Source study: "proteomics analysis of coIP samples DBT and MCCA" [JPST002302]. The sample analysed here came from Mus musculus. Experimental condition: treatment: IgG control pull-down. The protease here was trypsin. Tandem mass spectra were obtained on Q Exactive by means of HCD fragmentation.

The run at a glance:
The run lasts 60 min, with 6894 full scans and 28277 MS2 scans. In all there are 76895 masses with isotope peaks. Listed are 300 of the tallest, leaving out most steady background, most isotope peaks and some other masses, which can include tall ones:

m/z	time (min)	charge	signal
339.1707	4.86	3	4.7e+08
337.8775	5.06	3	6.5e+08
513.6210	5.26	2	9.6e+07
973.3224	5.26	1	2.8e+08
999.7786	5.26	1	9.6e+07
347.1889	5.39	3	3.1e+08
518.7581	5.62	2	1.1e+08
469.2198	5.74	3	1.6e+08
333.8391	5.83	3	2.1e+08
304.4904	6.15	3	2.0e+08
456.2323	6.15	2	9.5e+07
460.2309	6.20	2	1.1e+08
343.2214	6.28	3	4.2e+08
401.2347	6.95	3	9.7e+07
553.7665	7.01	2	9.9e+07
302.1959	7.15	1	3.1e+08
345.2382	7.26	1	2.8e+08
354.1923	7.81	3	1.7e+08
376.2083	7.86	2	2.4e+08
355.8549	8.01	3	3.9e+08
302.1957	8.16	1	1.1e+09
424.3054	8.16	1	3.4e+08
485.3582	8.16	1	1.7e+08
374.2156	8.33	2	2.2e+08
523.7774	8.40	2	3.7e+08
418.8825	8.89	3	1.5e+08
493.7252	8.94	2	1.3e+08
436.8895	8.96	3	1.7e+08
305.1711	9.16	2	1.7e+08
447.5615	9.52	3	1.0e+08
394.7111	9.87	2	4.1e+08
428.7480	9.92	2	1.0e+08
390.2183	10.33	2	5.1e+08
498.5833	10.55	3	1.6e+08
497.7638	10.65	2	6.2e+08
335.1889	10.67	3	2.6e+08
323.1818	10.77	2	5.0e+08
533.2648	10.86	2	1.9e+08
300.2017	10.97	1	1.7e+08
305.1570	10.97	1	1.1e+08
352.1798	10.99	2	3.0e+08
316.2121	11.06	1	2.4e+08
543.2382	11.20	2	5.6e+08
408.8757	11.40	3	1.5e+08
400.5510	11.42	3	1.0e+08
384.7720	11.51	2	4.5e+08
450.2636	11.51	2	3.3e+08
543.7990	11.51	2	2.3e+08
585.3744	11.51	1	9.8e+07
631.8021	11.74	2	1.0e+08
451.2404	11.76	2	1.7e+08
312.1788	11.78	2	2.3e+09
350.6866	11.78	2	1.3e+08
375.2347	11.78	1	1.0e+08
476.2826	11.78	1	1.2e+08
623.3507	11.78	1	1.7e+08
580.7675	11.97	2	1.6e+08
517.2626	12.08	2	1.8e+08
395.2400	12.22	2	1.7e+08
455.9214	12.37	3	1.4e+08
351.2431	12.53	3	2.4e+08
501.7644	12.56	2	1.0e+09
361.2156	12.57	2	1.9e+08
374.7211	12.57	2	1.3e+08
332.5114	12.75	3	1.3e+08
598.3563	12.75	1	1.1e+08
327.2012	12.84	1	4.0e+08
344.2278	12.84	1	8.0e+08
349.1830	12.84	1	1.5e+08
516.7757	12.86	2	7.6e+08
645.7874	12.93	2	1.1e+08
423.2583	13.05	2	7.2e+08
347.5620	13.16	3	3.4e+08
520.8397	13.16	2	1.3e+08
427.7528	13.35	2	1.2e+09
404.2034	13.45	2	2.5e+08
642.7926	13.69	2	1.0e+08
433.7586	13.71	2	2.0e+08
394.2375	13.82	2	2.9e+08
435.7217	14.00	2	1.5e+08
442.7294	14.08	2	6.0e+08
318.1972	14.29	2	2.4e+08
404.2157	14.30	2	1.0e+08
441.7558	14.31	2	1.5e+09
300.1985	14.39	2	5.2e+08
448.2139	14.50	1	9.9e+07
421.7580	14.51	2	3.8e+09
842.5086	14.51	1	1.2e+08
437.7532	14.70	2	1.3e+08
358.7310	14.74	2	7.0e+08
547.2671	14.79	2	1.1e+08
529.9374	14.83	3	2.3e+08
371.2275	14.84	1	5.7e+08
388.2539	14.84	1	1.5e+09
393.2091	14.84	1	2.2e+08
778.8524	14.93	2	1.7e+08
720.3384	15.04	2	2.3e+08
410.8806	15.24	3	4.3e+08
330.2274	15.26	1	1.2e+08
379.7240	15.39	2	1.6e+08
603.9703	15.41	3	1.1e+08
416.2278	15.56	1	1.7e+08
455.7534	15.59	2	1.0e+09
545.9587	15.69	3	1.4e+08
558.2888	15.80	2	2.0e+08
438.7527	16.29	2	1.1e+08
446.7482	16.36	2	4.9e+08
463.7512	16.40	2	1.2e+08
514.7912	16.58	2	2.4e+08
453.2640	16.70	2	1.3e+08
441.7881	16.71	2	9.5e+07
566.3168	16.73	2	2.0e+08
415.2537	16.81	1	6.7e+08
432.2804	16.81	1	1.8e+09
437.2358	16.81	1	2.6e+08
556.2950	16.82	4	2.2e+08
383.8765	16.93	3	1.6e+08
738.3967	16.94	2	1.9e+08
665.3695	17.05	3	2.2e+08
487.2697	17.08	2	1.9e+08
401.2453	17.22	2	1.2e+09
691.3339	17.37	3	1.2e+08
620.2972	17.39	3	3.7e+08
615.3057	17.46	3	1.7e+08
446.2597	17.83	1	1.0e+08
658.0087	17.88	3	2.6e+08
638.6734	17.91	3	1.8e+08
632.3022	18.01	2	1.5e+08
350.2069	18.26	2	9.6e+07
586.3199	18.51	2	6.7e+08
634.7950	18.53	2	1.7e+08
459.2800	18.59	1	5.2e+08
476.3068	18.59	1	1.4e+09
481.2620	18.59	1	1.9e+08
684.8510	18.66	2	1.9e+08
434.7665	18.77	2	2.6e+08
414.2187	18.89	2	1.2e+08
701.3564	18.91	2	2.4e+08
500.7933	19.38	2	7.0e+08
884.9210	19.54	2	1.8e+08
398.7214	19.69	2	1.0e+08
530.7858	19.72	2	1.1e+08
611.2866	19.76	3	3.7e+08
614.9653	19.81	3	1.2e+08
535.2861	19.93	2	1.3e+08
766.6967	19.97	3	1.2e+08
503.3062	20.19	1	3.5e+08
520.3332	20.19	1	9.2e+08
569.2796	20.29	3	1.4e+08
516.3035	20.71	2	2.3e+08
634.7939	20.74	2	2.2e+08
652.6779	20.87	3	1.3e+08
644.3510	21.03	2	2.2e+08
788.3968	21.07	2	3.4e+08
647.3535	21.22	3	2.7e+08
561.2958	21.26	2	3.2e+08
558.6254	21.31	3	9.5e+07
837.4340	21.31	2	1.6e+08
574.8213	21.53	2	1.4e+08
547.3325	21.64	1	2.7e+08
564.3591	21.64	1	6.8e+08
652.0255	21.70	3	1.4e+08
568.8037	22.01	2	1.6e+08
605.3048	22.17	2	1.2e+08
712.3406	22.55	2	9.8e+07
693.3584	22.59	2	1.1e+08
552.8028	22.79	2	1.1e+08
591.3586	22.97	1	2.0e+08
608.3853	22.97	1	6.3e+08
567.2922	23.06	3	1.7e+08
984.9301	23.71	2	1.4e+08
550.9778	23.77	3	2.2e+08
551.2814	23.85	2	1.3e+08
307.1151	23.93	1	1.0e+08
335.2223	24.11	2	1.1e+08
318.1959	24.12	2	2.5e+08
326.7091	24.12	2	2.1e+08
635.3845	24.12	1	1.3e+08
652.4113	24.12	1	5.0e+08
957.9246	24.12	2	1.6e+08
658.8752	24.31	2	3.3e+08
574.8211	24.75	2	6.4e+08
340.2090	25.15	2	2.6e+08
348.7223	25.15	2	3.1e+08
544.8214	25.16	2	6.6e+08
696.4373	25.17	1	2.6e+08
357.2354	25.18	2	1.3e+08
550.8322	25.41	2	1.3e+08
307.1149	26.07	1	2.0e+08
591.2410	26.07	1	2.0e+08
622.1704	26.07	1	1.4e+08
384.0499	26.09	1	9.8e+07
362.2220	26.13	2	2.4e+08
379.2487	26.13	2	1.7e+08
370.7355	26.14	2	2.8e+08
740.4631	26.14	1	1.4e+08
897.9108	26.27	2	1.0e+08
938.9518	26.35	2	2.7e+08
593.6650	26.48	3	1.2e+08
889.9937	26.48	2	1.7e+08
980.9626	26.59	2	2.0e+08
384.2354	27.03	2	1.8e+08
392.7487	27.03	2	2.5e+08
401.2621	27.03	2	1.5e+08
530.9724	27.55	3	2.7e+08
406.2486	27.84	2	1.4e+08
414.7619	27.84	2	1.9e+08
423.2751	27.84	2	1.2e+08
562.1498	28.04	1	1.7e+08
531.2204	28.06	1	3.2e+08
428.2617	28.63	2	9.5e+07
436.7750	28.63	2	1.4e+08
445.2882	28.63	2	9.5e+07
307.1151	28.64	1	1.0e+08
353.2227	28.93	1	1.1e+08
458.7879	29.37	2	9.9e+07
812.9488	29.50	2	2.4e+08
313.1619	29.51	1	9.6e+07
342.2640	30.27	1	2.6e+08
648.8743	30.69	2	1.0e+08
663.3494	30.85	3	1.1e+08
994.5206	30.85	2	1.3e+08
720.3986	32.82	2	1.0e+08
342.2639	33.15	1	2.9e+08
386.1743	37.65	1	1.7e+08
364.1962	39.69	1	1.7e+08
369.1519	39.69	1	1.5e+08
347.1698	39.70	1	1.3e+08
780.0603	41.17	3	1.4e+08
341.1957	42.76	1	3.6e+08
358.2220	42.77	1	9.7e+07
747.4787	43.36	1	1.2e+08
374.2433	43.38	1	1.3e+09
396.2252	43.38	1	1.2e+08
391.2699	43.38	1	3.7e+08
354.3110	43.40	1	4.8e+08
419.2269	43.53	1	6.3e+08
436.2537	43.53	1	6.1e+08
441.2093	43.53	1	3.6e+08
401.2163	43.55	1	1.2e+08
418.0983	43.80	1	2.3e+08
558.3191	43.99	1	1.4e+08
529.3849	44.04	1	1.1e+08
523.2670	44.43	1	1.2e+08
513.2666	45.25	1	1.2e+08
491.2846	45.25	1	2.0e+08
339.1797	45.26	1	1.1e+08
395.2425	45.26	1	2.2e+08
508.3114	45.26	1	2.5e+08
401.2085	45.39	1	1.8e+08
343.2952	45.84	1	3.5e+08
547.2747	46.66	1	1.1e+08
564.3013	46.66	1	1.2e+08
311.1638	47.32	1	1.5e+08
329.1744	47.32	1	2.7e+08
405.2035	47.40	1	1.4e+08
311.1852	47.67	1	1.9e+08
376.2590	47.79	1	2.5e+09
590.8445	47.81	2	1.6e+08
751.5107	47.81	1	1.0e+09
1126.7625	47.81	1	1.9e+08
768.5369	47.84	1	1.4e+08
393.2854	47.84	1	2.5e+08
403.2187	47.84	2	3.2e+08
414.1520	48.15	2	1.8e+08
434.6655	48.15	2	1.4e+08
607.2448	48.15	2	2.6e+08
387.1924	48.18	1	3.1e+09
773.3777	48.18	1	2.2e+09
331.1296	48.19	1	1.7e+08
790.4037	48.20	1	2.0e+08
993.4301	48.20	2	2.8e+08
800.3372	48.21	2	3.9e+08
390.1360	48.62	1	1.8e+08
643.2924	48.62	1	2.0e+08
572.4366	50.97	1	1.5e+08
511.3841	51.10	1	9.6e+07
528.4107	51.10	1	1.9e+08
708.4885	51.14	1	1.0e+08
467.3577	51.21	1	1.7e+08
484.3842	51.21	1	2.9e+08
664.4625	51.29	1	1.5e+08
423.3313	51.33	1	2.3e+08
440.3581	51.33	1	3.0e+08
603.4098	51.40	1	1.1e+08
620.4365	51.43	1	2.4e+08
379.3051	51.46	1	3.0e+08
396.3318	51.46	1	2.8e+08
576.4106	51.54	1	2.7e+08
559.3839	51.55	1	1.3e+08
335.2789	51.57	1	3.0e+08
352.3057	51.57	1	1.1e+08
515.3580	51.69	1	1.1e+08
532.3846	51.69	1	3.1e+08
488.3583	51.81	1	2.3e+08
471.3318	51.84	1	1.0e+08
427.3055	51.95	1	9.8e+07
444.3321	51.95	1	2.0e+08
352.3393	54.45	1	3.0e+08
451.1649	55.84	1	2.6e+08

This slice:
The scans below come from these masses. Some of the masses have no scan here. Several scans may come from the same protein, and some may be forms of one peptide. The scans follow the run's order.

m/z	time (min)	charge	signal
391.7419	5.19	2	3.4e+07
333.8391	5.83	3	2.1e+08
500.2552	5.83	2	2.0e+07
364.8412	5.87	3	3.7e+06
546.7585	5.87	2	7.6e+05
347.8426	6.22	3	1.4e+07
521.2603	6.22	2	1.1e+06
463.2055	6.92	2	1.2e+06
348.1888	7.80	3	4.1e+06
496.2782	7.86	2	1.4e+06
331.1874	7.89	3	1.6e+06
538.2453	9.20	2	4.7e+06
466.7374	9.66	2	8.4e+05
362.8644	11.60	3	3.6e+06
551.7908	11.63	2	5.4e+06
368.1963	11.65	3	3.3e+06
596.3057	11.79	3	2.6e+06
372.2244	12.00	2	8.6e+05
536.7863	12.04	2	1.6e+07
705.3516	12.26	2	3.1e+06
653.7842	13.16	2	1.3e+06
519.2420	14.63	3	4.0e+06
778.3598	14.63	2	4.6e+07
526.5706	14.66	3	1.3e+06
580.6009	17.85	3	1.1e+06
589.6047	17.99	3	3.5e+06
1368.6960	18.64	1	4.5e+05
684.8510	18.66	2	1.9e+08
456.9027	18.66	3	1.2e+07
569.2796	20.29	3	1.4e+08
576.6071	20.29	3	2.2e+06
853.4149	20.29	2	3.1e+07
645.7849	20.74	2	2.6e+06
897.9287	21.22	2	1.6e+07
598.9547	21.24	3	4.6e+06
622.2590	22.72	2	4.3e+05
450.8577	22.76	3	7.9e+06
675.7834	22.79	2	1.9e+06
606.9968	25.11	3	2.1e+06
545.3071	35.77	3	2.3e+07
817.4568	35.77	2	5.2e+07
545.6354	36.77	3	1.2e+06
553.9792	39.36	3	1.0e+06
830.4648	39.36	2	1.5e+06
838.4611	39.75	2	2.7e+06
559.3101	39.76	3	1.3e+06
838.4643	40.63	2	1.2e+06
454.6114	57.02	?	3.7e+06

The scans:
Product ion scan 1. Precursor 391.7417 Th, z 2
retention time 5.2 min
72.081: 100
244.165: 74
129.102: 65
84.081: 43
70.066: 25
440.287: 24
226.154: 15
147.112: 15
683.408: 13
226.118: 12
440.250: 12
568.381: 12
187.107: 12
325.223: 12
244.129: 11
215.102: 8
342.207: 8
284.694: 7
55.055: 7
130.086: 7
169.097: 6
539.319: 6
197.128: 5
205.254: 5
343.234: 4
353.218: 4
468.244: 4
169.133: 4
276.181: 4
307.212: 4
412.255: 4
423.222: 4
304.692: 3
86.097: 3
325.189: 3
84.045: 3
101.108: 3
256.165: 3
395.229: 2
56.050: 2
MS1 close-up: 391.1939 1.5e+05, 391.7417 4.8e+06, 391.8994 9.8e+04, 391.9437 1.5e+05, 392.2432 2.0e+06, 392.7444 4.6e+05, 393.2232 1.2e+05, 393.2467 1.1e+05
Fragment matches:
y1 147.112
y2 244.165
b5 539.319
y1-H2O 129.102
y1-NH3 130.086
y2-H2O 226.154
a1 101.108
immonium P 70.066
immonium E-H2O 84.045
immonium K-NH3 84.081
immonium L/I 86.097
Sequence: KAEIPPK, 0.50; alternatively none of these, 0.50
Protein: Zinc transporter ZIP6 (Slc39a6, Q8C145), if the peptide is right

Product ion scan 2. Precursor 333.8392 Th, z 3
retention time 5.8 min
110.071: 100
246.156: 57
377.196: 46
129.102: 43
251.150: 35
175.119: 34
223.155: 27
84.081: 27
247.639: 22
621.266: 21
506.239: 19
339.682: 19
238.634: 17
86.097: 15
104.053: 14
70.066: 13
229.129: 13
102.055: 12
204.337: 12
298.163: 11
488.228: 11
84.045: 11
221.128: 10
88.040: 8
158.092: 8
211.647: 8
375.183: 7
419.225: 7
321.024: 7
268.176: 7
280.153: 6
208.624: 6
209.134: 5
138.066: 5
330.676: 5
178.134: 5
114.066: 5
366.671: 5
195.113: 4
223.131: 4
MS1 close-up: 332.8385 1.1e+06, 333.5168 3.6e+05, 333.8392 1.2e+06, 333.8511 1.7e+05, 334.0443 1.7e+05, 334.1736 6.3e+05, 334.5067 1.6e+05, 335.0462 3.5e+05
Fragment matches:
y1 175.119
y2 246.156
y3 377.196
y4 506.239
y5 621.266
y6(2+) 375.183
b2 251.150
b4(2+) 247.639
y1-NH3 158.092
y2-NH3 229.129
y4-H2O 488.228
y6-NH3(2+) 366.671
b4-H2O(2+) 238.634
a2 223.155
immonium E-H2O 84.045
immonium K-NH3 84.081
immonium L/I 86.097
immonium D 88.040
immonium E 102.055
immonium M 104.053
immonium H 110.071
Sequence: HLKDEMAR, 0.99
Protein: Desmin (Des, P31001)

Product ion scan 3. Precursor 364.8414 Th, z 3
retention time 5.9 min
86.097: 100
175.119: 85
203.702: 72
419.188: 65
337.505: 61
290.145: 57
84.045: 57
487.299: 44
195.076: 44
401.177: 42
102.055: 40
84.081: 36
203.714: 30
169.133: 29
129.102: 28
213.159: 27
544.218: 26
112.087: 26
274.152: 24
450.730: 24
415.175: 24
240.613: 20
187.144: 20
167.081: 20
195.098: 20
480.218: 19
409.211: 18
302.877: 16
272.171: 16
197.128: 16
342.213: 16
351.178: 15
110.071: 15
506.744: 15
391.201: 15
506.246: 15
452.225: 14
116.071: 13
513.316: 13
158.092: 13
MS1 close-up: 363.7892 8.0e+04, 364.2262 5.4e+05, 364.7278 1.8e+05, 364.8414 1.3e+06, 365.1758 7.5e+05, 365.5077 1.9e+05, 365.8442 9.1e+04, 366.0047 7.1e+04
Fragment matches:
y1 175.119
y2 290.145
y3 419.188
y6(2+) 409.211
y1-NH3 158.092
y3-H2O 401.177
b3-NH3 415.175
b4-NH3 544.218
immonium E-H2O 84.045
immonium L/I 86.097
immonium E 102.055
immonium R-NH3 112.087
Sequence: QM[Oxidation]RELEDR, 0.98
Protein: Desmin (Des, P31001)

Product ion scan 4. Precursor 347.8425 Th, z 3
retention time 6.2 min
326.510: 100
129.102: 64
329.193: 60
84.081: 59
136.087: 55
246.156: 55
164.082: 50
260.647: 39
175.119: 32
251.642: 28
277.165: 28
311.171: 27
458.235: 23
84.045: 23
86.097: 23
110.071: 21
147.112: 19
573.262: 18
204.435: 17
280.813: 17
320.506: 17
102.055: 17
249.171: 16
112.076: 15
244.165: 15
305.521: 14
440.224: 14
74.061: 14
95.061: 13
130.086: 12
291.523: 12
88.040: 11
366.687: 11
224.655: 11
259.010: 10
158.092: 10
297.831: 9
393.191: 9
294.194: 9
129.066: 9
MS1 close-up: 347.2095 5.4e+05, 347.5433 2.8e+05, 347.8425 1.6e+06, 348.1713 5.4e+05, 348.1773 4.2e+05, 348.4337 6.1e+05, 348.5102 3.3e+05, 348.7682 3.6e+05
Fragment matches:
y1 175.119
y2 246.156
y3 393.191
b1 164.082
b2 277.165
b4(2+) 260.647
y1-NH3 158.092
y3-CH4SO 329.193
y4-CH4SO 458.235
y5-CH4SO 573.262
b4-H2O(2+) 251.642
a1 136.087
a2 249.171
precursor-CH4SO(3+) 326.510
immonium E-H2O 84.045
immonium K-NH3 84.081
immonium L/I 86.097
immonium D 88.040
immonium E 102.055
immonium H 110.071
Sequence: [Delta:H(2)C(2)]-HLKDEM[Oxidation]AR, 0.90
Protein: Desmin (Des, P31001)

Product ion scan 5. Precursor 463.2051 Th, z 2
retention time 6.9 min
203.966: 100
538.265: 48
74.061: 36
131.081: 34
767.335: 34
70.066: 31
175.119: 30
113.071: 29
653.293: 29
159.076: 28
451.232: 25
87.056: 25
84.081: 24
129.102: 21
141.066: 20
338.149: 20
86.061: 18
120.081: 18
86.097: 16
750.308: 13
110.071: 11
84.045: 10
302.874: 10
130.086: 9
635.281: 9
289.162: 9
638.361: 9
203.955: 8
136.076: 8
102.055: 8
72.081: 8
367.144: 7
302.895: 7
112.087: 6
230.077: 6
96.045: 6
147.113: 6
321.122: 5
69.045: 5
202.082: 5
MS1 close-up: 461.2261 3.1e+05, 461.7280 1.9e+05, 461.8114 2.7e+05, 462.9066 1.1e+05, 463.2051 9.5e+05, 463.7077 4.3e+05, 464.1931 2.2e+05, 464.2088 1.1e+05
Fragment matches:
y1 175.119
y2 338.149
y3 451.232
y4 538.265
y5 653.293
y6 767.335
b2 159.076
y2-NH3 321.122
y5-H2O 635.281
y6-NH3 750.308
b2-H2O 141.066
a2 131.081
internal ND-CO 202.082
internal ND 230.077
immonium T 74.061
immonium L/I 86.097
immonium N 87.056
immonium R-NH3 112.087
Sequence: GTNDSLM[Dioxidation]R, 0.90
Protein: Desmin (Des, P31001)

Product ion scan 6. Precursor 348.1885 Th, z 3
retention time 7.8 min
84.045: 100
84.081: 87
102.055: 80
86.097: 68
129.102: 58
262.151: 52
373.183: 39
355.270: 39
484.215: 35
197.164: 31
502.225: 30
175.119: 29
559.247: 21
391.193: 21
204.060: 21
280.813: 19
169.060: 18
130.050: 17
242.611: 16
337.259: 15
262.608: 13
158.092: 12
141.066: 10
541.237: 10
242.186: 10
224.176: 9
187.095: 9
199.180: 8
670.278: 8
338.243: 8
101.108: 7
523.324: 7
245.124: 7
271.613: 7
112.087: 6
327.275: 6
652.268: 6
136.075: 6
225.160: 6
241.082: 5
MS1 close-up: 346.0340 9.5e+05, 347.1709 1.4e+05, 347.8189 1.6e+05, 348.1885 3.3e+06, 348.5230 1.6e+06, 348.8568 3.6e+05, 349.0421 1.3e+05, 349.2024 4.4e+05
Fragment matches:
y1 175.119
y2 262.151
y3 391.193
y4 502.225
y5 559.247
b2 242.186
b3 355.270
y1-NH3 158.092
y2-NH3 245.124
y3-H2O 373.183
y3-H2O(2+) 187.095
y4-H2O 484.215
y4-H2O(2+) 242.611
y5-H2O 541.237
y5-NH3(2+) 271.613
y6-H2O 670.278
b2-H2O 224.176
b2-NH3 225.160
b3-H2O 337.259
b3-NH3 338.243
b5-H2O 523.324
a1 101.108
a3 327.275
internal GE[Dehydrated]-CO 141.066
internal GE[Dehydrated] 169.060
internal E[Dehydrated]E 241.082
immonium E-H2O 84.045
immonium K-NH3 84.081
immonium L/I 86.097
immonium E 102.055
immonium R-NH3 112.087
Sequence: KLLEGE[Dehydrated]ESR, 0.65; alternatively KLLEGEE[Dehydrated]SR, 0.20
The site of the modification is ambiguous.
Protein: Desmin (Des, P31001) (or a close relative)

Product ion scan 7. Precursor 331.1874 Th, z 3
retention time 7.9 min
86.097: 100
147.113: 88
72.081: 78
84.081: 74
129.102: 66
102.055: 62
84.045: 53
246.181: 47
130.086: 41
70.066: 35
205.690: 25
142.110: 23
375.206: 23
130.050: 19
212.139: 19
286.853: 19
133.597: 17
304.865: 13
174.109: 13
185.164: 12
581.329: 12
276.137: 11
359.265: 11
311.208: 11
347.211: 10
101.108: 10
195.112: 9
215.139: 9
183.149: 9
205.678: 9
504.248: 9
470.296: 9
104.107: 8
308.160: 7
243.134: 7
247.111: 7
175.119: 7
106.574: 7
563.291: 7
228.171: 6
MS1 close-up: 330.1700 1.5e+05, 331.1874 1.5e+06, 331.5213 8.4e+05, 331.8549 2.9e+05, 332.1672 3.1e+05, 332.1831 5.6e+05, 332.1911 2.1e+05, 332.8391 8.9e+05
Fragment matches:
y1 147.113
y2 246.181
y3 359.265
b2 276.137
b3 375.206
b4 504.248
y1-H2O 129.102
y1-NH3 130.086
y2-H2O 228.171
y4-H2O 470.296
b2-CH4SO 212.139
b3-CH4SO 311.208
a1 101.108
a3 347.211
internal EI-CO 215.139
internal EI 243.134
internal M[Oxidation]V 247.111
immonium V 72.081
immonium E-H2O 84.045
immonium K-NH3 84.081
immonium L/I 86.097
immonium E 102.055
Sequence: KM[Oxidation]VEEIVK, 0.99
Protein: Fibrinogen gamma chain (Fgg, Q8VCM7)

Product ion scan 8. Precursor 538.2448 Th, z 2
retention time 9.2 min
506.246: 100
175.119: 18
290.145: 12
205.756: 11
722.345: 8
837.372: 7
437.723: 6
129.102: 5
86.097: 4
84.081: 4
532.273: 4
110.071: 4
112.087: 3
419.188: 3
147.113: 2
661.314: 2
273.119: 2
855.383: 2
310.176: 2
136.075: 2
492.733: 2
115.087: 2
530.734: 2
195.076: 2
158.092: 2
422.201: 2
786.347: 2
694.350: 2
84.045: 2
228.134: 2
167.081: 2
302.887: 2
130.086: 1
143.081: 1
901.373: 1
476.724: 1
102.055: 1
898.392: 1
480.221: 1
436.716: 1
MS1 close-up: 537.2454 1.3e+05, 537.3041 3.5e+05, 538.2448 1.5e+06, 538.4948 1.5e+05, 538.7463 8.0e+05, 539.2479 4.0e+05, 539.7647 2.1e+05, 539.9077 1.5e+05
Against scan 3, this peptide measures about 17.03 Da lighter. Shared peaks include that scan's y1, y2 and y3.
Fragment matches:
y1 175.119
y2 290.145
y3 419.188
y4 532.273
y5 661.314
b6 786.347
b7 901.373
y1-NH3 158.092
y2-NH3 273.119
b2-CH4SO 195.076
b4-CH4SO 480.221
b6-CH4SO 722.345
b7-CH4SO 837.372
a1 84.045
precursor-CH4SO(2+) 506.246
immonium L/I 86.097
immonium E 102.055
immonium R-NH3 112.087
Sequence: [Gln->pyro-Glu]-QM[Oxidation]RELEDR, 0.99
Protein: Desmin (Des, P31001)

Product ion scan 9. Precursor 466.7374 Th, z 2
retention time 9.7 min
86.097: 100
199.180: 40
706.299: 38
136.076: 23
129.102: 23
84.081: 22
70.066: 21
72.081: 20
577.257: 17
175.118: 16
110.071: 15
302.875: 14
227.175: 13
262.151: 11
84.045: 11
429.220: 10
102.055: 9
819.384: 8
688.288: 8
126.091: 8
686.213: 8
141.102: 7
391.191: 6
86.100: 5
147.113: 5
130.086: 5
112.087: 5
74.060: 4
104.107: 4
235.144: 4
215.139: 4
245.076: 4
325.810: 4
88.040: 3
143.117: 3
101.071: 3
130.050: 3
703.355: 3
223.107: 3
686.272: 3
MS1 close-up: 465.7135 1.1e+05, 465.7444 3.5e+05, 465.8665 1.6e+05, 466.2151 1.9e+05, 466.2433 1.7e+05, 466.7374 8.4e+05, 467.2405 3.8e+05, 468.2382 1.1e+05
Fragment matches:
y1 175.118
y2 262.151
y3 391.191
y5 577.257
y6 706.299
y7 819.384
b2 227.175
y6-H2O 688.288
a2 199.180
immonium E-H2O 84.045
immonium L/I 86.097
immonium E 102.055
immonium R-NH3 112.087
Sequence: LLEGEESR, 0.99
Protein: Desmin (Des, P31001) (or a close relative)

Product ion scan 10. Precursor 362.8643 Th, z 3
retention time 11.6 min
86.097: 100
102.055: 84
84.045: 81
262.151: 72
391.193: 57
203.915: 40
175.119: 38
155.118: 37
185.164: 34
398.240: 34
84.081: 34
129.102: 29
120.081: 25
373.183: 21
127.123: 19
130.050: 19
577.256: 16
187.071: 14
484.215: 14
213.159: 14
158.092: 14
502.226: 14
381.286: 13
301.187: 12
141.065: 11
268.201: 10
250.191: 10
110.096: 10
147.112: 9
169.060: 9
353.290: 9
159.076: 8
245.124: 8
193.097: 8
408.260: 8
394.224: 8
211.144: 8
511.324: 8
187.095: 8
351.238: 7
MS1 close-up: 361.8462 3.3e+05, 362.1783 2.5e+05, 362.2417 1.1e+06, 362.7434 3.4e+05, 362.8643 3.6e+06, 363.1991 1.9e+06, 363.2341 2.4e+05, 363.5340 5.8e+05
Compared with scan 9, the neutral mass is about 154.11 Da heavier. Shared peaks include scan 9's y1, y2, y3 and y5. Moved by the same mass: scan 9's b2 to 381.286 (b3 here).
Fragment matches:
y1 175.119
y2 262.151
y3 391.193
y5 577.256
b1 155.118
b2 268.201
b3 381.286
y1-NH3 158.092
y2-NH3 245.124
y3-H2O 373.183
y3-H2O(2+) 187.095
y4-H2O 502.226
b2-H2O 250.191
a1 127.123
a3 353.290
internal EG-CO 159.076
internal EG-H2O 169.060
internal EG 187.071
immonium E-H2O 84.045
immonium K-NH3 84.081
immonium L/I 86.097
immonium E 102.055
Sequence: [Delta:H(2)C(2)]-KLLEGEESR, 0.90
Protein: Desmin (Des, P31001) (or a close relative)

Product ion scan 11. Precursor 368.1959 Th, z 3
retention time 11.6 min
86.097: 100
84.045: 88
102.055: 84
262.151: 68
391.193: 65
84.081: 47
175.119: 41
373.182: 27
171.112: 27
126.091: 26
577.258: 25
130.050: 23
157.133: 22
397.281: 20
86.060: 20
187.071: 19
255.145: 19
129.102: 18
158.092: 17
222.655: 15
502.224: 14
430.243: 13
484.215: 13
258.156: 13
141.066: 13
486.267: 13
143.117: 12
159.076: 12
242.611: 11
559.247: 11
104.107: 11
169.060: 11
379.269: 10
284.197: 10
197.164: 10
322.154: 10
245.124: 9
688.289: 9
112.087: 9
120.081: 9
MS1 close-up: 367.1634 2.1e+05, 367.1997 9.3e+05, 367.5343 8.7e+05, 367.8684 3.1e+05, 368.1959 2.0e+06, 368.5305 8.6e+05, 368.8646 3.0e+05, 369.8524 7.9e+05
Against scan 10, this peptide measures about 15.99 Da heavier. Shared peaks include scan 10's y1, y2, y3 and y5. Moved by the same mass: that scan's b1 to 171.112, b2 to 284.197, b3 to 397.281.
Fragment matches:
y1 175.119
y2 262.151
y3 391.193
y5 577.258
b1 171.112
b1(2+) 86.060
b2 284.197
b3 397.281
y1-NH3 158.092
y2-NH3 245.124
y3-H2O 373.182
y4-H2O 502.224
y5-H2O 559.247
y6-H2O 688.289
b3-H2O 379.269
a1 143.117
internal EG-CO 159.076
internal EG-H2O 169.060
internal EG 187.071
immonium E-H2O 84.045
immonium K-NH3 84.081
immonium L/I 86.097
immonium E 102.055
immonium R-NH3 112.087
Sequence: [Acetyl]-KLLEGEESR, 0.85; alternatively none of these, 0.15
Protein: Desmin (Des, P31001) (or a close relative)

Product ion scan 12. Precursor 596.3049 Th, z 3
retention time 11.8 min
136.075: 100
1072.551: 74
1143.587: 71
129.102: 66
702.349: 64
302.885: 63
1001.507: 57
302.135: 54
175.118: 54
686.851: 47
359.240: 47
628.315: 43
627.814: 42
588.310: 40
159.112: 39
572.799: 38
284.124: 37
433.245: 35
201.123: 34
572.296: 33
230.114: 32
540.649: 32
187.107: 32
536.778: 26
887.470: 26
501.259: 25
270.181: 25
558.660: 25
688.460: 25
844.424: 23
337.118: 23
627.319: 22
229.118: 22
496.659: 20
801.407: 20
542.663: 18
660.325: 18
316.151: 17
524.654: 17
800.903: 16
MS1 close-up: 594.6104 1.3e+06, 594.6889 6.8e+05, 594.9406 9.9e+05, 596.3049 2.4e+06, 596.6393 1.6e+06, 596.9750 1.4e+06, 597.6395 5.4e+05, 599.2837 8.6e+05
Fragment matches:
y1 175.118
y3 359.240
y5 588.310
y6 702.349
y7 887.470
y8 1001.507
y8(2+) 501.259
y9 1072.551
y9(2+) 536.778
y10 1143.587
y10(2+) 572.296
y12(2+) 686.851
y14(2+) 800.903
y15(2+) 844.424
b2 187.107
b3 302.135
y11-H2O(2+) 627.319
y11-NH3(2+) 627.814
b3-H2O 284.124
a2 159.112
internal DL-CO 201.123
internal DL 229.118
internal TQ 230.114
internal SDL 316.151
y10(2+) iso1 572.799
y11-NH3(2+) iso1 628.315
y14(2+) iso1 801.407
Sequence: VSDLTQAANK[Carbamidomethyl]NNDALR, 0.90
Protein: Desmin (Des, P31001)

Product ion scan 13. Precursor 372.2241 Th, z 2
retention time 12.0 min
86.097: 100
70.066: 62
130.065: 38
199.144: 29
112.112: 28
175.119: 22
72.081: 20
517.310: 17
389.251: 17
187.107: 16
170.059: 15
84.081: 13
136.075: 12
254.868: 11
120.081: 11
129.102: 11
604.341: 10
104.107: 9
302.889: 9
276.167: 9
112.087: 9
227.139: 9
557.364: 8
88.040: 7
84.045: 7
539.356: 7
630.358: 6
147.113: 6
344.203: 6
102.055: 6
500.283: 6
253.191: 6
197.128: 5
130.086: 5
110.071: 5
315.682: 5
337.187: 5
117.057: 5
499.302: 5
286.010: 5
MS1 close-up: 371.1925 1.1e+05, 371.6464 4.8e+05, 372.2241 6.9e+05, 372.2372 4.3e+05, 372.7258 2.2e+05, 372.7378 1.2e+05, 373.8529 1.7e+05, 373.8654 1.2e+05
Fragment matches: nothing assigned
Sequence: no confident match

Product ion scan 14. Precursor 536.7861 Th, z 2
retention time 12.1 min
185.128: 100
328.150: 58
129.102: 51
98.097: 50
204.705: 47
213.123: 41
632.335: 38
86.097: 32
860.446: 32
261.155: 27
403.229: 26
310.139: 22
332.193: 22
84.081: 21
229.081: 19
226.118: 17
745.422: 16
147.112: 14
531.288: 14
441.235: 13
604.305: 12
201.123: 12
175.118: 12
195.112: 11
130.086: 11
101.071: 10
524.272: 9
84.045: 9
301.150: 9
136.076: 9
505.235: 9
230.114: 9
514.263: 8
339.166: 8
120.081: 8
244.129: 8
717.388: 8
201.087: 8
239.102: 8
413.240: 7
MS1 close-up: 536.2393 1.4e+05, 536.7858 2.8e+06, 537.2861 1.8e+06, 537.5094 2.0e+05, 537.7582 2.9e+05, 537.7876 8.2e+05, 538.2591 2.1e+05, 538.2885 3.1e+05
Fragment matches:
y1 147.112
y2 261.155
y3 332.193
y4 403.229
y5 531.288
y6 632.335
y7 745.422
y8 860.446
b2 213.123
b3 328.150
b4 441.235
y1-H2O 129.102
y1-NH3 130.086
y2-NH3 244.129
y5-NH3 514.263
b2-H2O 195.112
b3-H2O 310.139
b5-H2O 524.272
a1 98.097
a2 185.128
a4 413.240
internal TQ 230.114
internal TQA 301.150
immonium Q-NH3 84.045
immonium K-NH3 84.081
immonium L/I 86.097
immonium Q 101.071
Sequence: [Delta:H(2)C(2)]-VSDLTQAANK, 0.90
Protein: Desmin (Des, P31001)

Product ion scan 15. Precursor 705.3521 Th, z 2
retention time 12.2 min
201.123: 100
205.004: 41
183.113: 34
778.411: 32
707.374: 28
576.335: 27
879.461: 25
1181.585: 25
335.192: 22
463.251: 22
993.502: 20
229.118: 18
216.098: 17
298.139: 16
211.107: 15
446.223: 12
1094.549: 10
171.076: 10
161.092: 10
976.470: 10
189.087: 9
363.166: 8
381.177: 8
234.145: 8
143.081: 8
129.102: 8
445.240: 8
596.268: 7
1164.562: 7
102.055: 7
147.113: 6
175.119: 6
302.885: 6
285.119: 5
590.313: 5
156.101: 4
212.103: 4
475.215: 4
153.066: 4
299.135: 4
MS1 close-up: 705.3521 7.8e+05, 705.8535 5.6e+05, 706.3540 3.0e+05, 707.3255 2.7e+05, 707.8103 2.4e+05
Fragment matches:
y1 147.113
y2 234.145
y3 335.192
y4 463.251
y5 576.335
y6 707.374
y7 778.411
y8 879.461
y9 993.502
y10 1094.549
y11 1181.585
b2 229.118
y1-H2O 129.102
y4-H2O 445.240
y4-NH3 446.223
y9-NH3 976.470
y11-NH3 1164.562
b2-H2O 211.107
b3-H2O 298.139
a1 102.055
a2 201.123
internal ST-CO 161.092
internal ST-H2O 171.076
internal ST 189.087
internal TN 216.098
Sequence: EVSTNTAMIQTSK, 0.99

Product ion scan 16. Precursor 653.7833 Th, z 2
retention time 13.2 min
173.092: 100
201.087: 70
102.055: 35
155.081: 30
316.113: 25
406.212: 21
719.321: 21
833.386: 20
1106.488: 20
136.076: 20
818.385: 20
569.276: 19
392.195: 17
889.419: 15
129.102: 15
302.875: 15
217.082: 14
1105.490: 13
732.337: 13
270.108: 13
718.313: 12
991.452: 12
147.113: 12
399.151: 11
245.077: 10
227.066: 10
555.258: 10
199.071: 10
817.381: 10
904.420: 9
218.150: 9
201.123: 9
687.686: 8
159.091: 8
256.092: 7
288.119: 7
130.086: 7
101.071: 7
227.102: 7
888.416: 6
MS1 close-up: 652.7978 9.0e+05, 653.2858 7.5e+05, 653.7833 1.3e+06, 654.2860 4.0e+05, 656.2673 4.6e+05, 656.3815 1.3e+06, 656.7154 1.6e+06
Fragment matches:
y1 147.113
y3 406.212
y4 569.276
y5 732.337
y6 833.386
y7 904.420
y8 991.452
y9 1106.488
b2 201.087
b3 316.113
y1-H2O 129.102
y1-NH3 130.086
a2 173.092
a3 288.119
internal ED-CO 217.082
internal ED-H2O 227.066
internal ED 245.077
immonium E 102.055
immonium Y 136.076
Sequence: AEDSATYYC[Carbamidomethyl]VK, 0.99
Protein: Immunoglobulin heavy variable 7-4 (Ighv7-4, A0A0A6YXL5)

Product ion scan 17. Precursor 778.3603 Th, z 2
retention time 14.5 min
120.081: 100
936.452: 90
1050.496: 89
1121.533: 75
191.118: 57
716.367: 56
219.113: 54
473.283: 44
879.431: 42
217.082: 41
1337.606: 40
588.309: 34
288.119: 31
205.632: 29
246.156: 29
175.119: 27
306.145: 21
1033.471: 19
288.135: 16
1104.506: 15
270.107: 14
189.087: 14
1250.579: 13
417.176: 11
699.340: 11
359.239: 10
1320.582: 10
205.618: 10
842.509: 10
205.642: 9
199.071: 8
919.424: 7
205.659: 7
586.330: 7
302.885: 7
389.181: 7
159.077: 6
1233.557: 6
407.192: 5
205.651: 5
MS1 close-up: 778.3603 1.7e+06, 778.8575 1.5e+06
Fragment matches:
y1 175.119
y2 246.156
y3 359.239
y4 473.283
y5 588.309
y6 716.367
y7 879.431
y8 936.452
y9 1050.496
y10 1121.533
y11 1250.579
y12 1337.606
b2 219.113
b3 306.145
y6-NH3 699.340
y8-NH3 919.424
y9-NH3 1033.471
y10-NH3 1104.506
y11-NH3 1233.557
y12-NH3 1320.582
b3-H2O 288.135
b4-H2O 417.176
a2 191.118
internal AS 159.077
internal SE-CO 189.087
internal SE-H2O 199.071
internal SE 217.082
internal ASE-H2O 270.107
internal ASE 288.119
immonium F 120.081
Sequence: FASEANGYQDNIAR, 0.99
Protein: Desmin (Des, P31001)

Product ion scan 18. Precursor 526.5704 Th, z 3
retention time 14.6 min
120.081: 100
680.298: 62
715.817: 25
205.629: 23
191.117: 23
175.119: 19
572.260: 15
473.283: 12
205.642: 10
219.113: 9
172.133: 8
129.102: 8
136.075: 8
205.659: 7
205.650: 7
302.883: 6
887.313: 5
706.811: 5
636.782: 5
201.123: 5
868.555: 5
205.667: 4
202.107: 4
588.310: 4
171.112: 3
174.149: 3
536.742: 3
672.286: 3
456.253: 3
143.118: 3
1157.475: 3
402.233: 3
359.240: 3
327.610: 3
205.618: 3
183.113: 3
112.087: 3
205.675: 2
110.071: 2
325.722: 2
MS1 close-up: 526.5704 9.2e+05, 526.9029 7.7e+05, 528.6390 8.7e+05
Fragment matches: nothing assigned
Sequence: unknown

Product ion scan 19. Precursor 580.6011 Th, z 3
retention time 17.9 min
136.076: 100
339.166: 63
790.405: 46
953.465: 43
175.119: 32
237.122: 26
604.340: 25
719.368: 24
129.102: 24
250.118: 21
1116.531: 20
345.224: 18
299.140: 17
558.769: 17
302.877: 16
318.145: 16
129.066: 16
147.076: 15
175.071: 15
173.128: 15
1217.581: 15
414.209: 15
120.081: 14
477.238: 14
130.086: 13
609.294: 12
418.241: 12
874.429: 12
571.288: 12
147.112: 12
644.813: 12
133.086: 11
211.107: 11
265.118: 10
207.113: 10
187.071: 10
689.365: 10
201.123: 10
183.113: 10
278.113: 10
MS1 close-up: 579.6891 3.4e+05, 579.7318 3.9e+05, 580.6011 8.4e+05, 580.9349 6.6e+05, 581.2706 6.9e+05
Fragment matches:
y1 175.119
y3 418.241
y5 604.340
y6 719.368
y7 790.405
y8 953.465
y8(2+) 477.238
y9 1116.531
y9(2+) 558.769
y10 1217.581
y10(2+) 609.294
y11(2+) 644.813
b2 175.071
a2 147.076
internal AD 187.071
internal TY-CO 237.122
internal NY-CO 250.118
internal TY 265.118
internal NY 278.113
immonium Y 136.076
Sequence: SSNYATYYADSVKDR, 0.99
Protein: a variant or close relative of Igh protein (Igh, Q66K04)

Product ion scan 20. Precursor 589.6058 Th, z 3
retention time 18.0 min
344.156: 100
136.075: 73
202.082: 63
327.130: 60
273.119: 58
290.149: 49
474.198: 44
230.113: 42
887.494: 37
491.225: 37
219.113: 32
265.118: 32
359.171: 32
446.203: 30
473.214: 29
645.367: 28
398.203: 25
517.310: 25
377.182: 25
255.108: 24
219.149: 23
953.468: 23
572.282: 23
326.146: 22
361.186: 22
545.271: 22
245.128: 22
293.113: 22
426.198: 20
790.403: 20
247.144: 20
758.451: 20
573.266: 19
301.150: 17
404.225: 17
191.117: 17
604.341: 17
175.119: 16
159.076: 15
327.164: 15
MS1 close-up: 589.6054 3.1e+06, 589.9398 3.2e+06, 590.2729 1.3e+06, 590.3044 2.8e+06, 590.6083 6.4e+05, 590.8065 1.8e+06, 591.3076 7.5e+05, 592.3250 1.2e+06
Fragment matches:
y1 175.119
y2 290.149
y4 517.310
y5 604.341
y7 790.403
y8 953.468
b2 202.082
y2-NH3 273.119
immonium Y 136.075
Sequence: SNNYATYYADSVKDR, 0.99
Protein: Igh protein (Igh, Q66K04)

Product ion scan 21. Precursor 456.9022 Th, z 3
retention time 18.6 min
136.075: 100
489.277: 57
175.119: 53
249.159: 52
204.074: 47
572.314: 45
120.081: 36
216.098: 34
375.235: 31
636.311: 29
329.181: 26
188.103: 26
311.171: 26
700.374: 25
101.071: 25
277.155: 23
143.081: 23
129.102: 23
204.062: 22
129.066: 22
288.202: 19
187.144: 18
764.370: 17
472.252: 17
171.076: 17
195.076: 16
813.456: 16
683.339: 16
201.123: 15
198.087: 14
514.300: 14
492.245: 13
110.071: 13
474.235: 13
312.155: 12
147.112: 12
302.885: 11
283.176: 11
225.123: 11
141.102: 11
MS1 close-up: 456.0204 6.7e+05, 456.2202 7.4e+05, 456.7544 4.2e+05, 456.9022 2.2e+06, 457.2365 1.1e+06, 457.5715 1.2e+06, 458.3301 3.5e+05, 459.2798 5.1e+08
Fragment matches:
y1 147.112
b2 216.098
b3 329.181
b4 492.245
y1-H2O 129.102
b2-H2O 198.087
b3-H2O 311.171
b3-NH3 312.155
b4-H2O 474.235
a2 188.103
immonium Q 101.071
immonium Y 136.075
Sequence: NTLYLQM[Oxidation]NS[Formyl]LK, 0.85; alternatively none of these, 0.15
Protein: a variant or close relative of Igh protein (Igh-VJ558, Q99KA4)

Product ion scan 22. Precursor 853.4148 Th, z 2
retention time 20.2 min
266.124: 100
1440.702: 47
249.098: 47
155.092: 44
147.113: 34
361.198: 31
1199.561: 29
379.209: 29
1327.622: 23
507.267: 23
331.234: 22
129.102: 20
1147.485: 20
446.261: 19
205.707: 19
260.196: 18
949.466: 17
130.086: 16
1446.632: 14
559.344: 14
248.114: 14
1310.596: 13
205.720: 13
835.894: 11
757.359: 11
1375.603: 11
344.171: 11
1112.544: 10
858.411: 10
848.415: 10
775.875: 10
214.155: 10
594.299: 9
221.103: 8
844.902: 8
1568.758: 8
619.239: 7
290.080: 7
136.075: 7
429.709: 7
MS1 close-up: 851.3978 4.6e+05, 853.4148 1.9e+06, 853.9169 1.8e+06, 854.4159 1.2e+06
Fragment matches:
y1 147.113
y2 260.196
y3 331.234
y4 446.261
y5 559.344
y7 848.415
y8 949.466
y10 1199.561
y11 1327.622
y12 1440.702
y13 1568.758
b2 266.124
b3 379.209
b4 507.267
b5 594.299
b6 757.359
b7 858.411
b7(2+) 429.709
b9 1147.485
b11 1375.603
b12 1446.632
y1-H2O 129.102
y1-NH3 130.086
y11-NH3 1310.596
y13-H2O(2+) 775.875
b2-H2O 248.114
b2-NH3 249.098
b3-H2O 361.198
precursor-NH3(2+) 844.902
internal C[Carbamidomethyl]E 290.080
immonium Y 136.075
Sequence: HQIQSYTC[Carbamidomethyl]EIDALK, 0.99
Protein: Desmin (Des, P31001)

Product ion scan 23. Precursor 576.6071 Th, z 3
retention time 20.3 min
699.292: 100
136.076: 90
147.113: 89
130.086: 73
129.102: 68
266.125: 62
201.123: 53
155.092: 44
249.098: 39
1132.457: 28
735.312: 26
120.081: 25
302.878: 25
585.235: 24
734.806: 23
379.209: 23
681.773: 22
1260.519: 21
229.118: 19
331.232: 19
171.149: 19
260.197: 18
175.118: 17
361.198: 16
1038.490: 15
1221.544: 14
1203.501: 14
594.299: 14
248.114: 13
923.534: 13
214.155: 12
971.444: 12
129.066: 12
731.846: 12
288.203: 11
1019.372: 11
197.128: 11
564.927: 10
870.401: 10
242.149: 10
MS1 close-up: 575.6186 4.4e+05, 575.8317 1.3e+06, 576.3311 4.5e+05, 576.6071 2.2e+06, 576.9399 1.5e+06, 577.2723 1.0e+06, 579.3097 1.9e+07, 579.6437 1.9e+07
Compared with scan 22, the neutral mass is about 21.98 Da heavier. The peaks in common include that scan's b2, b3, b5, y1, y2 and y3. Moved by the same mass: scan 22's y7 to 870.401, y8 to 971.444, y10 to 1221.544.
Fragment matches:
y1 147.113
y2 260.197
y3 331.232
y7 870.401
y8 971.444
y10 1221.544
y12(2+) 731.846
b2 266.125
b3 379.209
b5 594.299
b9(2+) 585.235
b11(2+) 699.292
b12(2+) 734.806
y1-H2O 129.102
y1-NH3 130.086
b2-H2O 248.114
b2-NH3 249.098
b3-H2O 361.198
internal ID-CO 201.123
internal QI-CO 214.155
internal ID 229.118
internal QI 242.149
immonium Y 136.076
b12(2+) iso1 735.312
Sequence: HQIQSYTC[Carbamidomethyl]EIDALK, carrying a sodium ion in place of a proton (+21.982 Da) at an undetermined site, 0.90
Protein: Desmin (Des, P31001)

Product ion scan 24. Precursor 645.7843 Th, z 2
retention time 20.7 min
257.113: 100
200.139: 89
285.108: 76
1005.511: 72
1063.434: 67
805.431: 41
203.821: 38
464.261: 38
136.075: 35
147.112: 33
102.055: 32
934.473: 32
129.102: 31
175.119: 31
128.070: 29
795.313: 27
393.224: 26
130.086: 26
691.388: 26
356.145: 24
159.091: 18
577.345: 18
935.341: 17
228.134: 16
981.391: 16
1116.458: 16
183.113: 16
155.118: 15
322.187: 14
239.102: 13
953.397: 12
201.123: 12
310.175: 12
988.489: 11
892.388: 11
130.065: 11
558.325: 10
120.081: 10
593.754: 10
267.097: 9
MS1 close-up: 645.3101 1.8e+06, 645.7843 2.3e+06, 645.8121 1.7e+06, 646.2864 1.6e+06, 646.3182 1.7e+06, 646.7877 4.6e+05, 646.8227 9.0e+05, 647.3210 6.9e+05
Fragment matches:
y1 147.112
y2 310.175
y8 1063.434
b2 228.134
b7 795.313
b8 981.391
y1-H2O 129.102
y1-NH3 130.086
a2 200.139
a8 953.397
immonium E 102.055
immonium Y 136.075
immonium W 159.091
Sequence: NISEAEEWYK + a sodium ion in place of a proton (+21.982 Da) (site open), 0.40; alternatively none of these, 0.60
Protein: Desmin (Des, P31001), if the peptide is right

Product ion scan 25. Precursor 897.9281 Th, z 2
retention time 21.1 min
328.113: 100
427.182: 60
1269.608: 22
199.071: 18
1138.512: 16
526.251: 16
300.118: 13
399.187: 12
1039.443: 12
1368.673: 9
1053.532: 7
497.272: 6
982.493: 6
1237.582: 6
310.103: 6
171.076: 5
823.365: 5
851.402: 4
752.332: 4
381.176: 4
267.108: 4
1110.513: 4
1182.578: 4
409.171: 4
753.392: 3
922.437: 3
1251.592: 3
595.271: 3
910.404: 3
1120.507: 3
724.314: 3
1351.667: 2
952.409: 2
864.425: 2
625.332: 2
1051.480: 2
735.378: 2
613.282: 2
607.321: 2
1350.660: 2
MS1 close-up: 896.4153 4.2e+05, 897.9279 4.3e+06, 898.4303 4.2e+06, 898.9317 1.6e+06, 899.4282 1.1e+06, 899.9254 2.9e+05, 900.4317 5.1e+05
Fragment matches:
y4 497.272
y5 625.332
y6 753.392
y8 982.493
y9 1053.532
y10 1182.578
y11 1269.608
y12 1368.673
b2 199.071
b3 328.113
b4 427.182
b5 526.251
b6 613.282
y5-H2O 607.321
y6-H2O 735.378
y7-NH3 864.425
y11-H2O 1251.592
y12-H2O 1350.660
b3-H2O 310.103
b4-H2O 409.171
b6-H2O 595.271
b7-H2O 724.314
a2 171.076
a3 300.118
a4 399.187
internal HE 267.108
y12-H2O iso1 1351.667
Sequence: [Delta:H(2)C(2)]-DGEVVSEATQQQHEVL, 0.90
Protein: Desmin (Des, P31001)

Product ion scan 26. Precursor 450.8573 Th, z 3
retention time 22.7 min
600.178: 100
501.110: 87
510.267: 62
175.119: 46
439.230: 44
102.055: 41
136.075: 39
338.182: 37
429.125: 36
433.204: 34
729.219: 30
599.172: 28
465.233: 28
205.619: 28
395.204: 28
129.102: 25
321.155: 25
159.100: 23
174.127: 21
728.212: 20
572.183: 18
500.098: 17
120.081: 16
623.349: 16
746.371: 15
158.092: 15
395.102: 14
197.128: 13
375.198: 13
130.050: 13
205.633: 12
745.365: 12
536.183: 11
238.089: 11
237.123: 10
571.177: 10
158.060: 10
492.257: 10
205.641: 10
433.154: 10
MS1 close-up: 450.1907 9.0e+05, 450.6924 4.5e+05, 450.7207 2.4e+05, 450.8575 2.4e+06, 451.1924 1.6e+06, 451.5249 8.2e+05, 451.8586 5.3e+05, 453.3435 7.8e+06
Fragment matches:
y1 175.119
y2 338.182
y3 439.230
y4 510.267
y5 623.349
b4 500.098
b5 599.172
b6 728.212
y1-NH3 158.092
y2-NH3 321.155
y4-H2O 492.257
a5 571.177
immonium E 102.055
immonium Y 136.075
Sequence: M[Oxidation]ALDVEIATYR with an iron(III) ion in place of three protons (+52.911 Da) (unlocalised), 0.90
Protein: Desmin (Des, P31001)

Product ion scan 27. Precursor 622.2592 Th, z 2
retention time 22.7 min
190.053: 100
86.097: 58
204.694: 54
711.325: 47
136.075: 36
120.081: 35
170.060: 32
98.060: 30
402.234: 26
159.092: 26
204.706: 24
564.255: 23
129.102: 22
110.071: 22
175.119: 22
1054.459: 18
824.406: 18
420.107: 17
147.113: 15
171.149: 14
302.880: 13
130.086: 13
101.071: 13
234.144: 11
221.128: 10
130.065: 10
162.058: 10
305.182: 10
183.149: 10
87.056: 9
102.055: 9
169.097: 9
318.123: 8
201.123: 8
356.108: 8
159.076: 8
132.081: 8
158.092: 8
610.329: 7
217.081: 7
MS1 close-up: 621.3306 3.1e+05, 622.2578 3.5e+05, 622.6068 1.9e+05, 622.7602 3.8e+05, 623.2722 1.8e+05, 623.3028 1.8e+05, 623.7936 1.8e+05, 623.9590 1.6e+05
Fragment matches:
y1 175.119
y4 564.255
y5 711.325
y6 824.406
y8 1054.459
b1 190.053
b3 420.107
y1-NH3 158.092
y2-NH3 318.123
b3-CH4SO 356.108
a1 162.058
immonium L/I 86.097
immonium Q 101.071
immonium F 120.081
Sequence: [Acetyl]-M[Oxidation]DDIFTQC[Carbamidomethyl]R, 0.99
Protein: Scaffold protein ILK (Ilk, O55222)

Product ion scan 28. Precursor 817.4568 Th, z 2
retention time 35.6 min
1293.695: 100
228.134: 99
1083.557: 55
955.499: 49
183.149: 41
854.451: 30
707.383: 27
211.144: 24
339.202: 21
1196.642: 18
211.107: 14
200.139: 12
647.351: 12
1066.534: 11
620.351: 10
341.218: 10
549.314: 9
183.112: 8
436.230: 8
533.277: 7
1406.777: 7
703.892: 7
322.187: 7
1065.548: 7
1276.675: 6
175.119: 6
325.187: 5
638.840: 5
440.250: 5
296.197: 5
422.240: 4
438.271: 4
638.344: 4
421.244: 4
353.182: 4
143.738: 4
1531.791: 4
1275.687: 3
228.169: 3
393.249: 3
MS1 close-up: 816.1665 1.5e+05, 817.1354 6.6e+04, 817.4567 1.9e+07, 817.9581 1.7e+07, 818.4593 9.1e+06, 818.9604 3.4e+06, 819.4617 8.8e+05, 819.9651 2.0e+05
Fragment matches:
y1 175.119
y2 322.187
y3 436.230
y4 549.314
y5 620.351
y6 707.383
y7 854.451
y8 955.499
y9 1083.557
y10 1196.642
y11 1293.695
y11(2+) 647.351
y12 1406.777
y12(2+) 703.892
b2 228.134
b3 341.218
b4 438.271
y9-H2O 1065.548
y9-NH3 1066.534
y9-H2O(2+) 533.277
y11-H2O 1275.687
y11-NH3 1276.675
y11-H2O(2+) 638.344
y11-NH3(2+) 638.840
b2-NH3 211.107
b4-NH3 421.244
a2 200.139
internal LP-CO 183.149
internal LP 211.144
internal NLP 325.187
internal PIQ 339.202
internal PIQT 440.250
Sequence: INLPIQTFSALNFR, 0.99
Protein: Desmin (Des, P31001)

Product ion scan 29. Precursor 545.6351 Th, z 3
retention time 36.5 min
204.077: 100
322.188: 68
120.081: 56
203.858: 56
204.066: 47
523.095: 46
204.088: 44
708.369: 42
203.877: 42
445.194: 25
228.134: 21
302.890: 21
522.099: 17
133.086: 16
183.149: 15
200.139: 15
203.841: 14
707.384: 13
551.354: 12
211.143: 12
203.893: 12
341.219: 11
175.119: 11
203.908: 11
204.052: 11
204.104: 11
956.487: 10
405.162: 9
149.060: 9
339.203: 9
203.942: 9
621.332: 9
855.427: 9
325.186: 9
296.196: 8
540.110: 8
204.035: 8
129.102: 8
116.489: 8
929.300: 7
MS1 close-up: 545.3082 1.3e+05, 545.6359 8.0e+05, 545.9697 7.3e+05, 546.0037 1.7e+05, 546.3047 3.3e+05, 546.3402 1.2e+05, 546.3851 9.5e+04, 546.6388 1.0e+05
Compared with scan 28, this peptide measures about 0.98 Da heavier. The peaks in common include that scan's b2, b3, y1 and y2. Moved by the same mass: scan 28's y5 to 621.332, y6 to 708.369, y7 to 855.427, y8 to 956.487.
Fragment matches:
y1 175.119
y2 322.188
y5 621.332
y6 708.369
y7 855.427
y8 956.487
b2 228.134
b3 341.219
b5 551.354
a2 200.139
internal NLP 325.186
internal PIQ 339.203
immonium F 120.081
Sequence: INLPIQTFSALN[Deamidated]FR, 0.98
Protein: Desmin (Des, P31001)

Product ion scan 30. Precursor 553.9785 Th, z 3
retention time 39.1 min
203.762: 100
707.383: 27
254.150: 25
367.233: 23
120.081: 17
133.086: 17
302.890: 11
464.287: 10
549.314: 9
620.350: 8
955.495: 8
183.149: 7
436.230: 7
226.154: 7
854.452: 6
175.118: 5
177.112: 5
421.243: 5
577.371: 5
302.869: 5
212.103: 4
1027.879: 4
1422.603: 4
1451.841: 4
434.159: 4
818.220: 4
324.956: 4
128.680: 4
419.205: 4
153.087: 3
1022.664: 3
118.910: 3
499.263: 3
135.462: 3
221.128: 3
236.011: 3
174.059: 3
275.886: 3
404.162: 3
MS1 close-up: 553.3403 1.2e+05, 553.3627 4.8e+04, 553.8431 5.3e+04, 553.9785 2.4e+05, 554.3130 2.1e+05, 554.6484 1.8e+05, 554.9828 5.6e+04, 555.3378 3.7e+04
Relative to scan 28, the neutral mass is about 26.01 Da heavier. Shared peaks include that scan's y1, y3, y4, y5, y6, y7 and y8. Moved by the same mass: scan 28's b2 to 254.150, b3 to 367.233, b4 to 464.287.
Fragment matches:
y1 175.118
y3 436.230
y4 549.314
y5 620.350
y6 707.383
y7 854.452
y8 955.495
b2 254.150
b3 367.233
b4 464.287
b5 577.371
y3-NH3 419.205
a2 226.154
immonium F 120.081
Sequence: [Delta:H(2)C(2)]-INLPIQTFSALNFR, 0.90
Protein: Desmin (Des, P31001)

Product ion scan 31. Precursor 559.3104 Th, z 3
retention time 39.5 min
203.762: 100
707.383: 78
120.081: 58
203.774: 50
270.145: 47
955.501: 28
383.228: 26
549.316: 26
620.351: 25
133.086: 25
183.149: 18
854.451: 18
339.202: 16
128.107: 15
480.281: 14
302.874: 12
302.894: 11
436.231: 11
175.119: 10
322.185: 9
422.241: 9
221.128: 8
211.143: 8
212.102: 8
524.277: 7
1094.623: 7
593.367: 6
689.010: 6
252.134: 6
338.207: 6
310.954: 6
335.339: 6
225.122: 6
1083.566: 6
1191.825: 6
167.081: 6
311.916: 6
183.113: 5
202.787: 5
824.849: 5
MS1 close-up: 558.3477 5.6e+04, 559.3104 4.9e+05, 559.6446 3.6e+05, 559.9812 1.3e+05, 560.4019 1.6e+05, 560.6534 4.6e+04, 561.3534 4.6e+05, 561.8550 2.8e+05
Against scan 28, the neutral mass is about 42.01 Da heavier. The peaks in common include scan 28's y2, y3, y4, y5, y6, y7, y8 and y9. Shifted by that mass: that scan's b2 to 270.145, b3 to 383.228, b4 to 480.281.
Fragment matches:
y1 175.119
y2 322.185
y3 436.231
y4 549.316
y5 620.351
y6 707.383
y7 854.451
y8 955.501
y9 1083.566
b2 270.145
b3 383.228
b4 480.281
b5 593.367
b2-H2O 252.134
a1 128.107
internal LP-CO 183.149
internal LP 211.143
internal PIQ 339.202
immonium F 120.081
Sequence: [Acetyl]-INLPIQTFSALNFR, 0.85; alternatively none of these, 0.15
Protein: Desmin (Des, P31001)

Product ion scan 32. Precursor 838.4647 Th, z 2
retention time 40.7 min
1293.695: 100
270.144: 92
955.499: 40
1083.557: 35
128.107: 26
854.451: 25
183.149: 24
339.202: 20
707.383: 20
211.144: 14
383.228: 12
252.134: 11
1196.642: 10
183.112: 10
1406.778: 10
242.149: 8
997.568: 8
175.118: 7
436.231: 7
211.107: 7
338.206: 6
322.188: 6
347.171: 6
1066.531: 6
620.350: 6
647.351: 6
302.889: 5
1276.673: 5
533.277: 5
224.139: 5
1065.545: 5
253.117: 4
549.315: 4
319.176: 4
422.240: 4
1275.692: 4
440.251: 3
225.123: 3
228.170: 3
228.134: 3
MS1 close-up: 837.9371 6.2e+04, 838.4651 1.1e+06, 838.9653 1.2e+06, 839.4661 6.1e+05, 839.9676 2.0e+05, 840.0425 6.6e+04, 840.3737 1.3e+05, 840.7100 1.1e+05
The same neutral mass as scan 31, in a different charge state. The peaks in common include that scan's y2, y3, y4, y5, y6, y7, y8 and y9.
Fragment matches:
y1 175.118
y2 322.188
y3 436.231
y4 549.315
y5 620.350
y6 707.383
y7 854.451
y8 955.499
y9 1083.557
y10 1196.642
y11 1293.695
y11(2+) 647.351
y12 1406.778
b2 270.144
b3 383.228
y9-H2O 1065.545
y9-NH3 1066.531
y9-H2O(2+) 533.277
y11-H2O 1275.692
y11-NH3 1276.673
b2-H2O 252.134
b2-NH3 253.117
a1 128.107
a2 242.149
internal LP-CO 183.149
internal LP 211.144
internal NL 228.134
internal PIQ 339.202
internal PIQT 440.251
Sequence: [Acetyl]-INLPIQTFSALNFR, 0.65; alternatively none of these, 0.35
Protein: Desmin (Des, P31001), if the peptide is right

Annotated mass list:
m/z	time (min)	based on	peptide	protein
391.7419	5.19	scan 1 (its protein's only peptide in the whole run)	KAEIPPK (only a guess)	Slc39a6, if the peptide is right (rests on one peptide)
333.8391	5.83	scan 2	HLKDEMAR	Des
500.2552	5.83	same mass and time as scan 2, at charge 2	HLKDEMAR	Des
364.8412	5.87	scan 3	QM[Oxidation]RELEDR	Des
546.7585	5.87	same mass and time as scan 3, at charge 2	QM[Oxidation]RELEDR	Des
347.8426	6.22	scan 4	[Delta:H(2)C(2)]-HLKDEM[Oxidation]AR	Des
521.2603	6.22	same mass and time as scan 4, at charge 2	[Delta:H(2)C(2)]-HLKDEM[Oxidation]AR	Des
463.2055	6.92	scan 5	GTNDSLM[Dioxidation]R	Des
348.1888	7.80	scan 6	KLLEGE[Dehydrated]ESR (site uncertain)	Des (or a close relative)
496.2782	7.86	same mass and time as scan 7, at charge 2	KM[Oxidation]VEEIVK	Fgg
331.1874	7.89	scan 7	KM[Oxidation]VEEIVK	Fgg
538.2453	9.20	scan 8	[Gln->pyro-Glu]-QM[Oxidation]RELEDR	Des
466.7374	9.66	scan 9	LLEGEESR	Des (or a close relative)
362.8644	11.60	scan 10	[Delta:H(2)C(2)]-KLLEGEESR	Des (or a close relative)
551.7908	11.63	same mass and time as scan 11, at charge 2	[Acetyl]-KLLEGEESR	Des (or a close relative)
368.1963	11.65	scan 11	[Acetyl]-KLLEGEESR	Des (or a close relative)
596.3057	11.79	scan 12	VSDLTQAANK[Carbamidomethyl]NNDALR	Des
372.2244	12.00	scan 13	unlabelled	-
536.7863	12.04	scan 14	[Delta:H(2)C(2)]-VSDLTQAANK	Des
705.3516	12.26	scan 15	EVSTNTAMIQTSK	-
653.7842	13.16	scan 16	AEDSATYYC[Carbamidomethyl]VK	Ighv7-4
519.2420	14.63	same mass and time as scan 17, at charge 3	FASEANGYQDNIAR	Des
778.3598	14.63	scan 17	FASEANGYQDNIAR	Des
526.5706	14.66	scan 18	unlabelled	-
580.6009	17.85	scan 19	SSNYATYYADSVKDR	a variant or close relative of Igh
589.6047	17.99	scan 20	SNNYATYYADSVKDR	Igh
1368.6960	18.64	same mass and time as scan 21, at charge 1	NTLYLQM[Oxidation]NS[Formyl]LK	a variant or close relative of Igh-VJ558
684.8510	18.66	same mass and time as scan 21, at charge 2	NTLYLQM[Oxidation]NS[Formyl]LK	a variant or close relative of Igh-VJ558
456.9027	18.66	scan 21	NTLYLQM[Oxidation]NS[Formyl]LK	a variant or close relative of Igh-VJ558
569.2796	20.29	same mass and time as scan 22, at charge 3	HQIQSYTC[Carbamidomethyl]EIDALK	Des
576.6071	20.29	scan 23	HQIQSYTC[Carbamidomethyl]EIDALK with a sodium ion in place of a proton (+21.982 Da) (unlocalised)	Des
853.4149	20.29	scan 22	HQIQSYTC[Carbamidomethyl]EIDALK	Des
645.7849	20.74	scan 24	NISEAEEWYK and a sodium ion in place of a proton (+21.982 Da), position not fixed by the fragments (only a guess)	Des, if the peptide is right
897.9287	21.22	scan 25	[Delta:H(2)C(2)]-DGEVVSEATQQQHEVL	Des
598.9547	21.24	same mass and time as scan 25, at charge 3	[Delta:H(2)C(2)]-DGEVVSEATQQQHEVL	Des
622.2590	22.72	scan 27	[Acetyl]-M[Oxidation]DDIFTQC[Carbamidomethyl]R	Ilk
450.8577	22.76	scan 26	M[Oxidation]ALDVEIATYR plus an iron(III) ion in place of three protons (+52.911 Da), site not determined	Des
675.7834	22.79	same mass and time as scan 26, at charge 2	M[Oxidation]ALDVEIATYR, carrying an iron(III) ion in place of three protons (+52.911 Da) at an undetermined site	Des
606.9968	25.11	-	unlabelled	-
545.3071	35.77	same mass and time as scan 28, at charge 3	INLPIQTFSALNFR	Des
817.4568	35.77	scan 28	INLPIQTFSALNFR	Des
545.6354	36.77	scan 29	INLPIQTFSALN[Deamidated]FR	Des
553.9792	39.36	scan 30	[Delta:H(2)C(2)]-INLPIQTFSALNFR	Des
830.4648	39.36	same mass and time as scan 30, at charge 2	[Delta:H(2)C(2)]-INLPIQTFSALNFR	Des
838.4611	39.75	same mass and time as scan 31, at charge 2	[Acetyl]-INLPIQTFSALNFR	Des
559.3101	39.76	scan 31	[Acetyl]-INLPIQTFSALNFR	Des
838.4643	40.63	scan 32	[Acetyl]-INLPIQTFSALNFR (uncertain)	Des, if the peptide is right
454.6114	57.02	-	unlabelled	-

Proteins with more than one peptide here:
- Scans 2, 3, 4, 5, 6, 8, 9, 10, 11, 12, 14, 17, 22, 23, 25, 26, 28, 29, 30 and 31: 12 peptides of Desmin (Des, P31001). These scans cover residues 299-314, 325-368, 375-382, 395-428 and 454-469 of its 469 residues. 2 of the peptides could also come from a close relative. Scans 24 and 32 may belong here too.
- Scans 19 and 20: 2 peptides of Igh protein (Igh, Q66K04) or of its close relatives.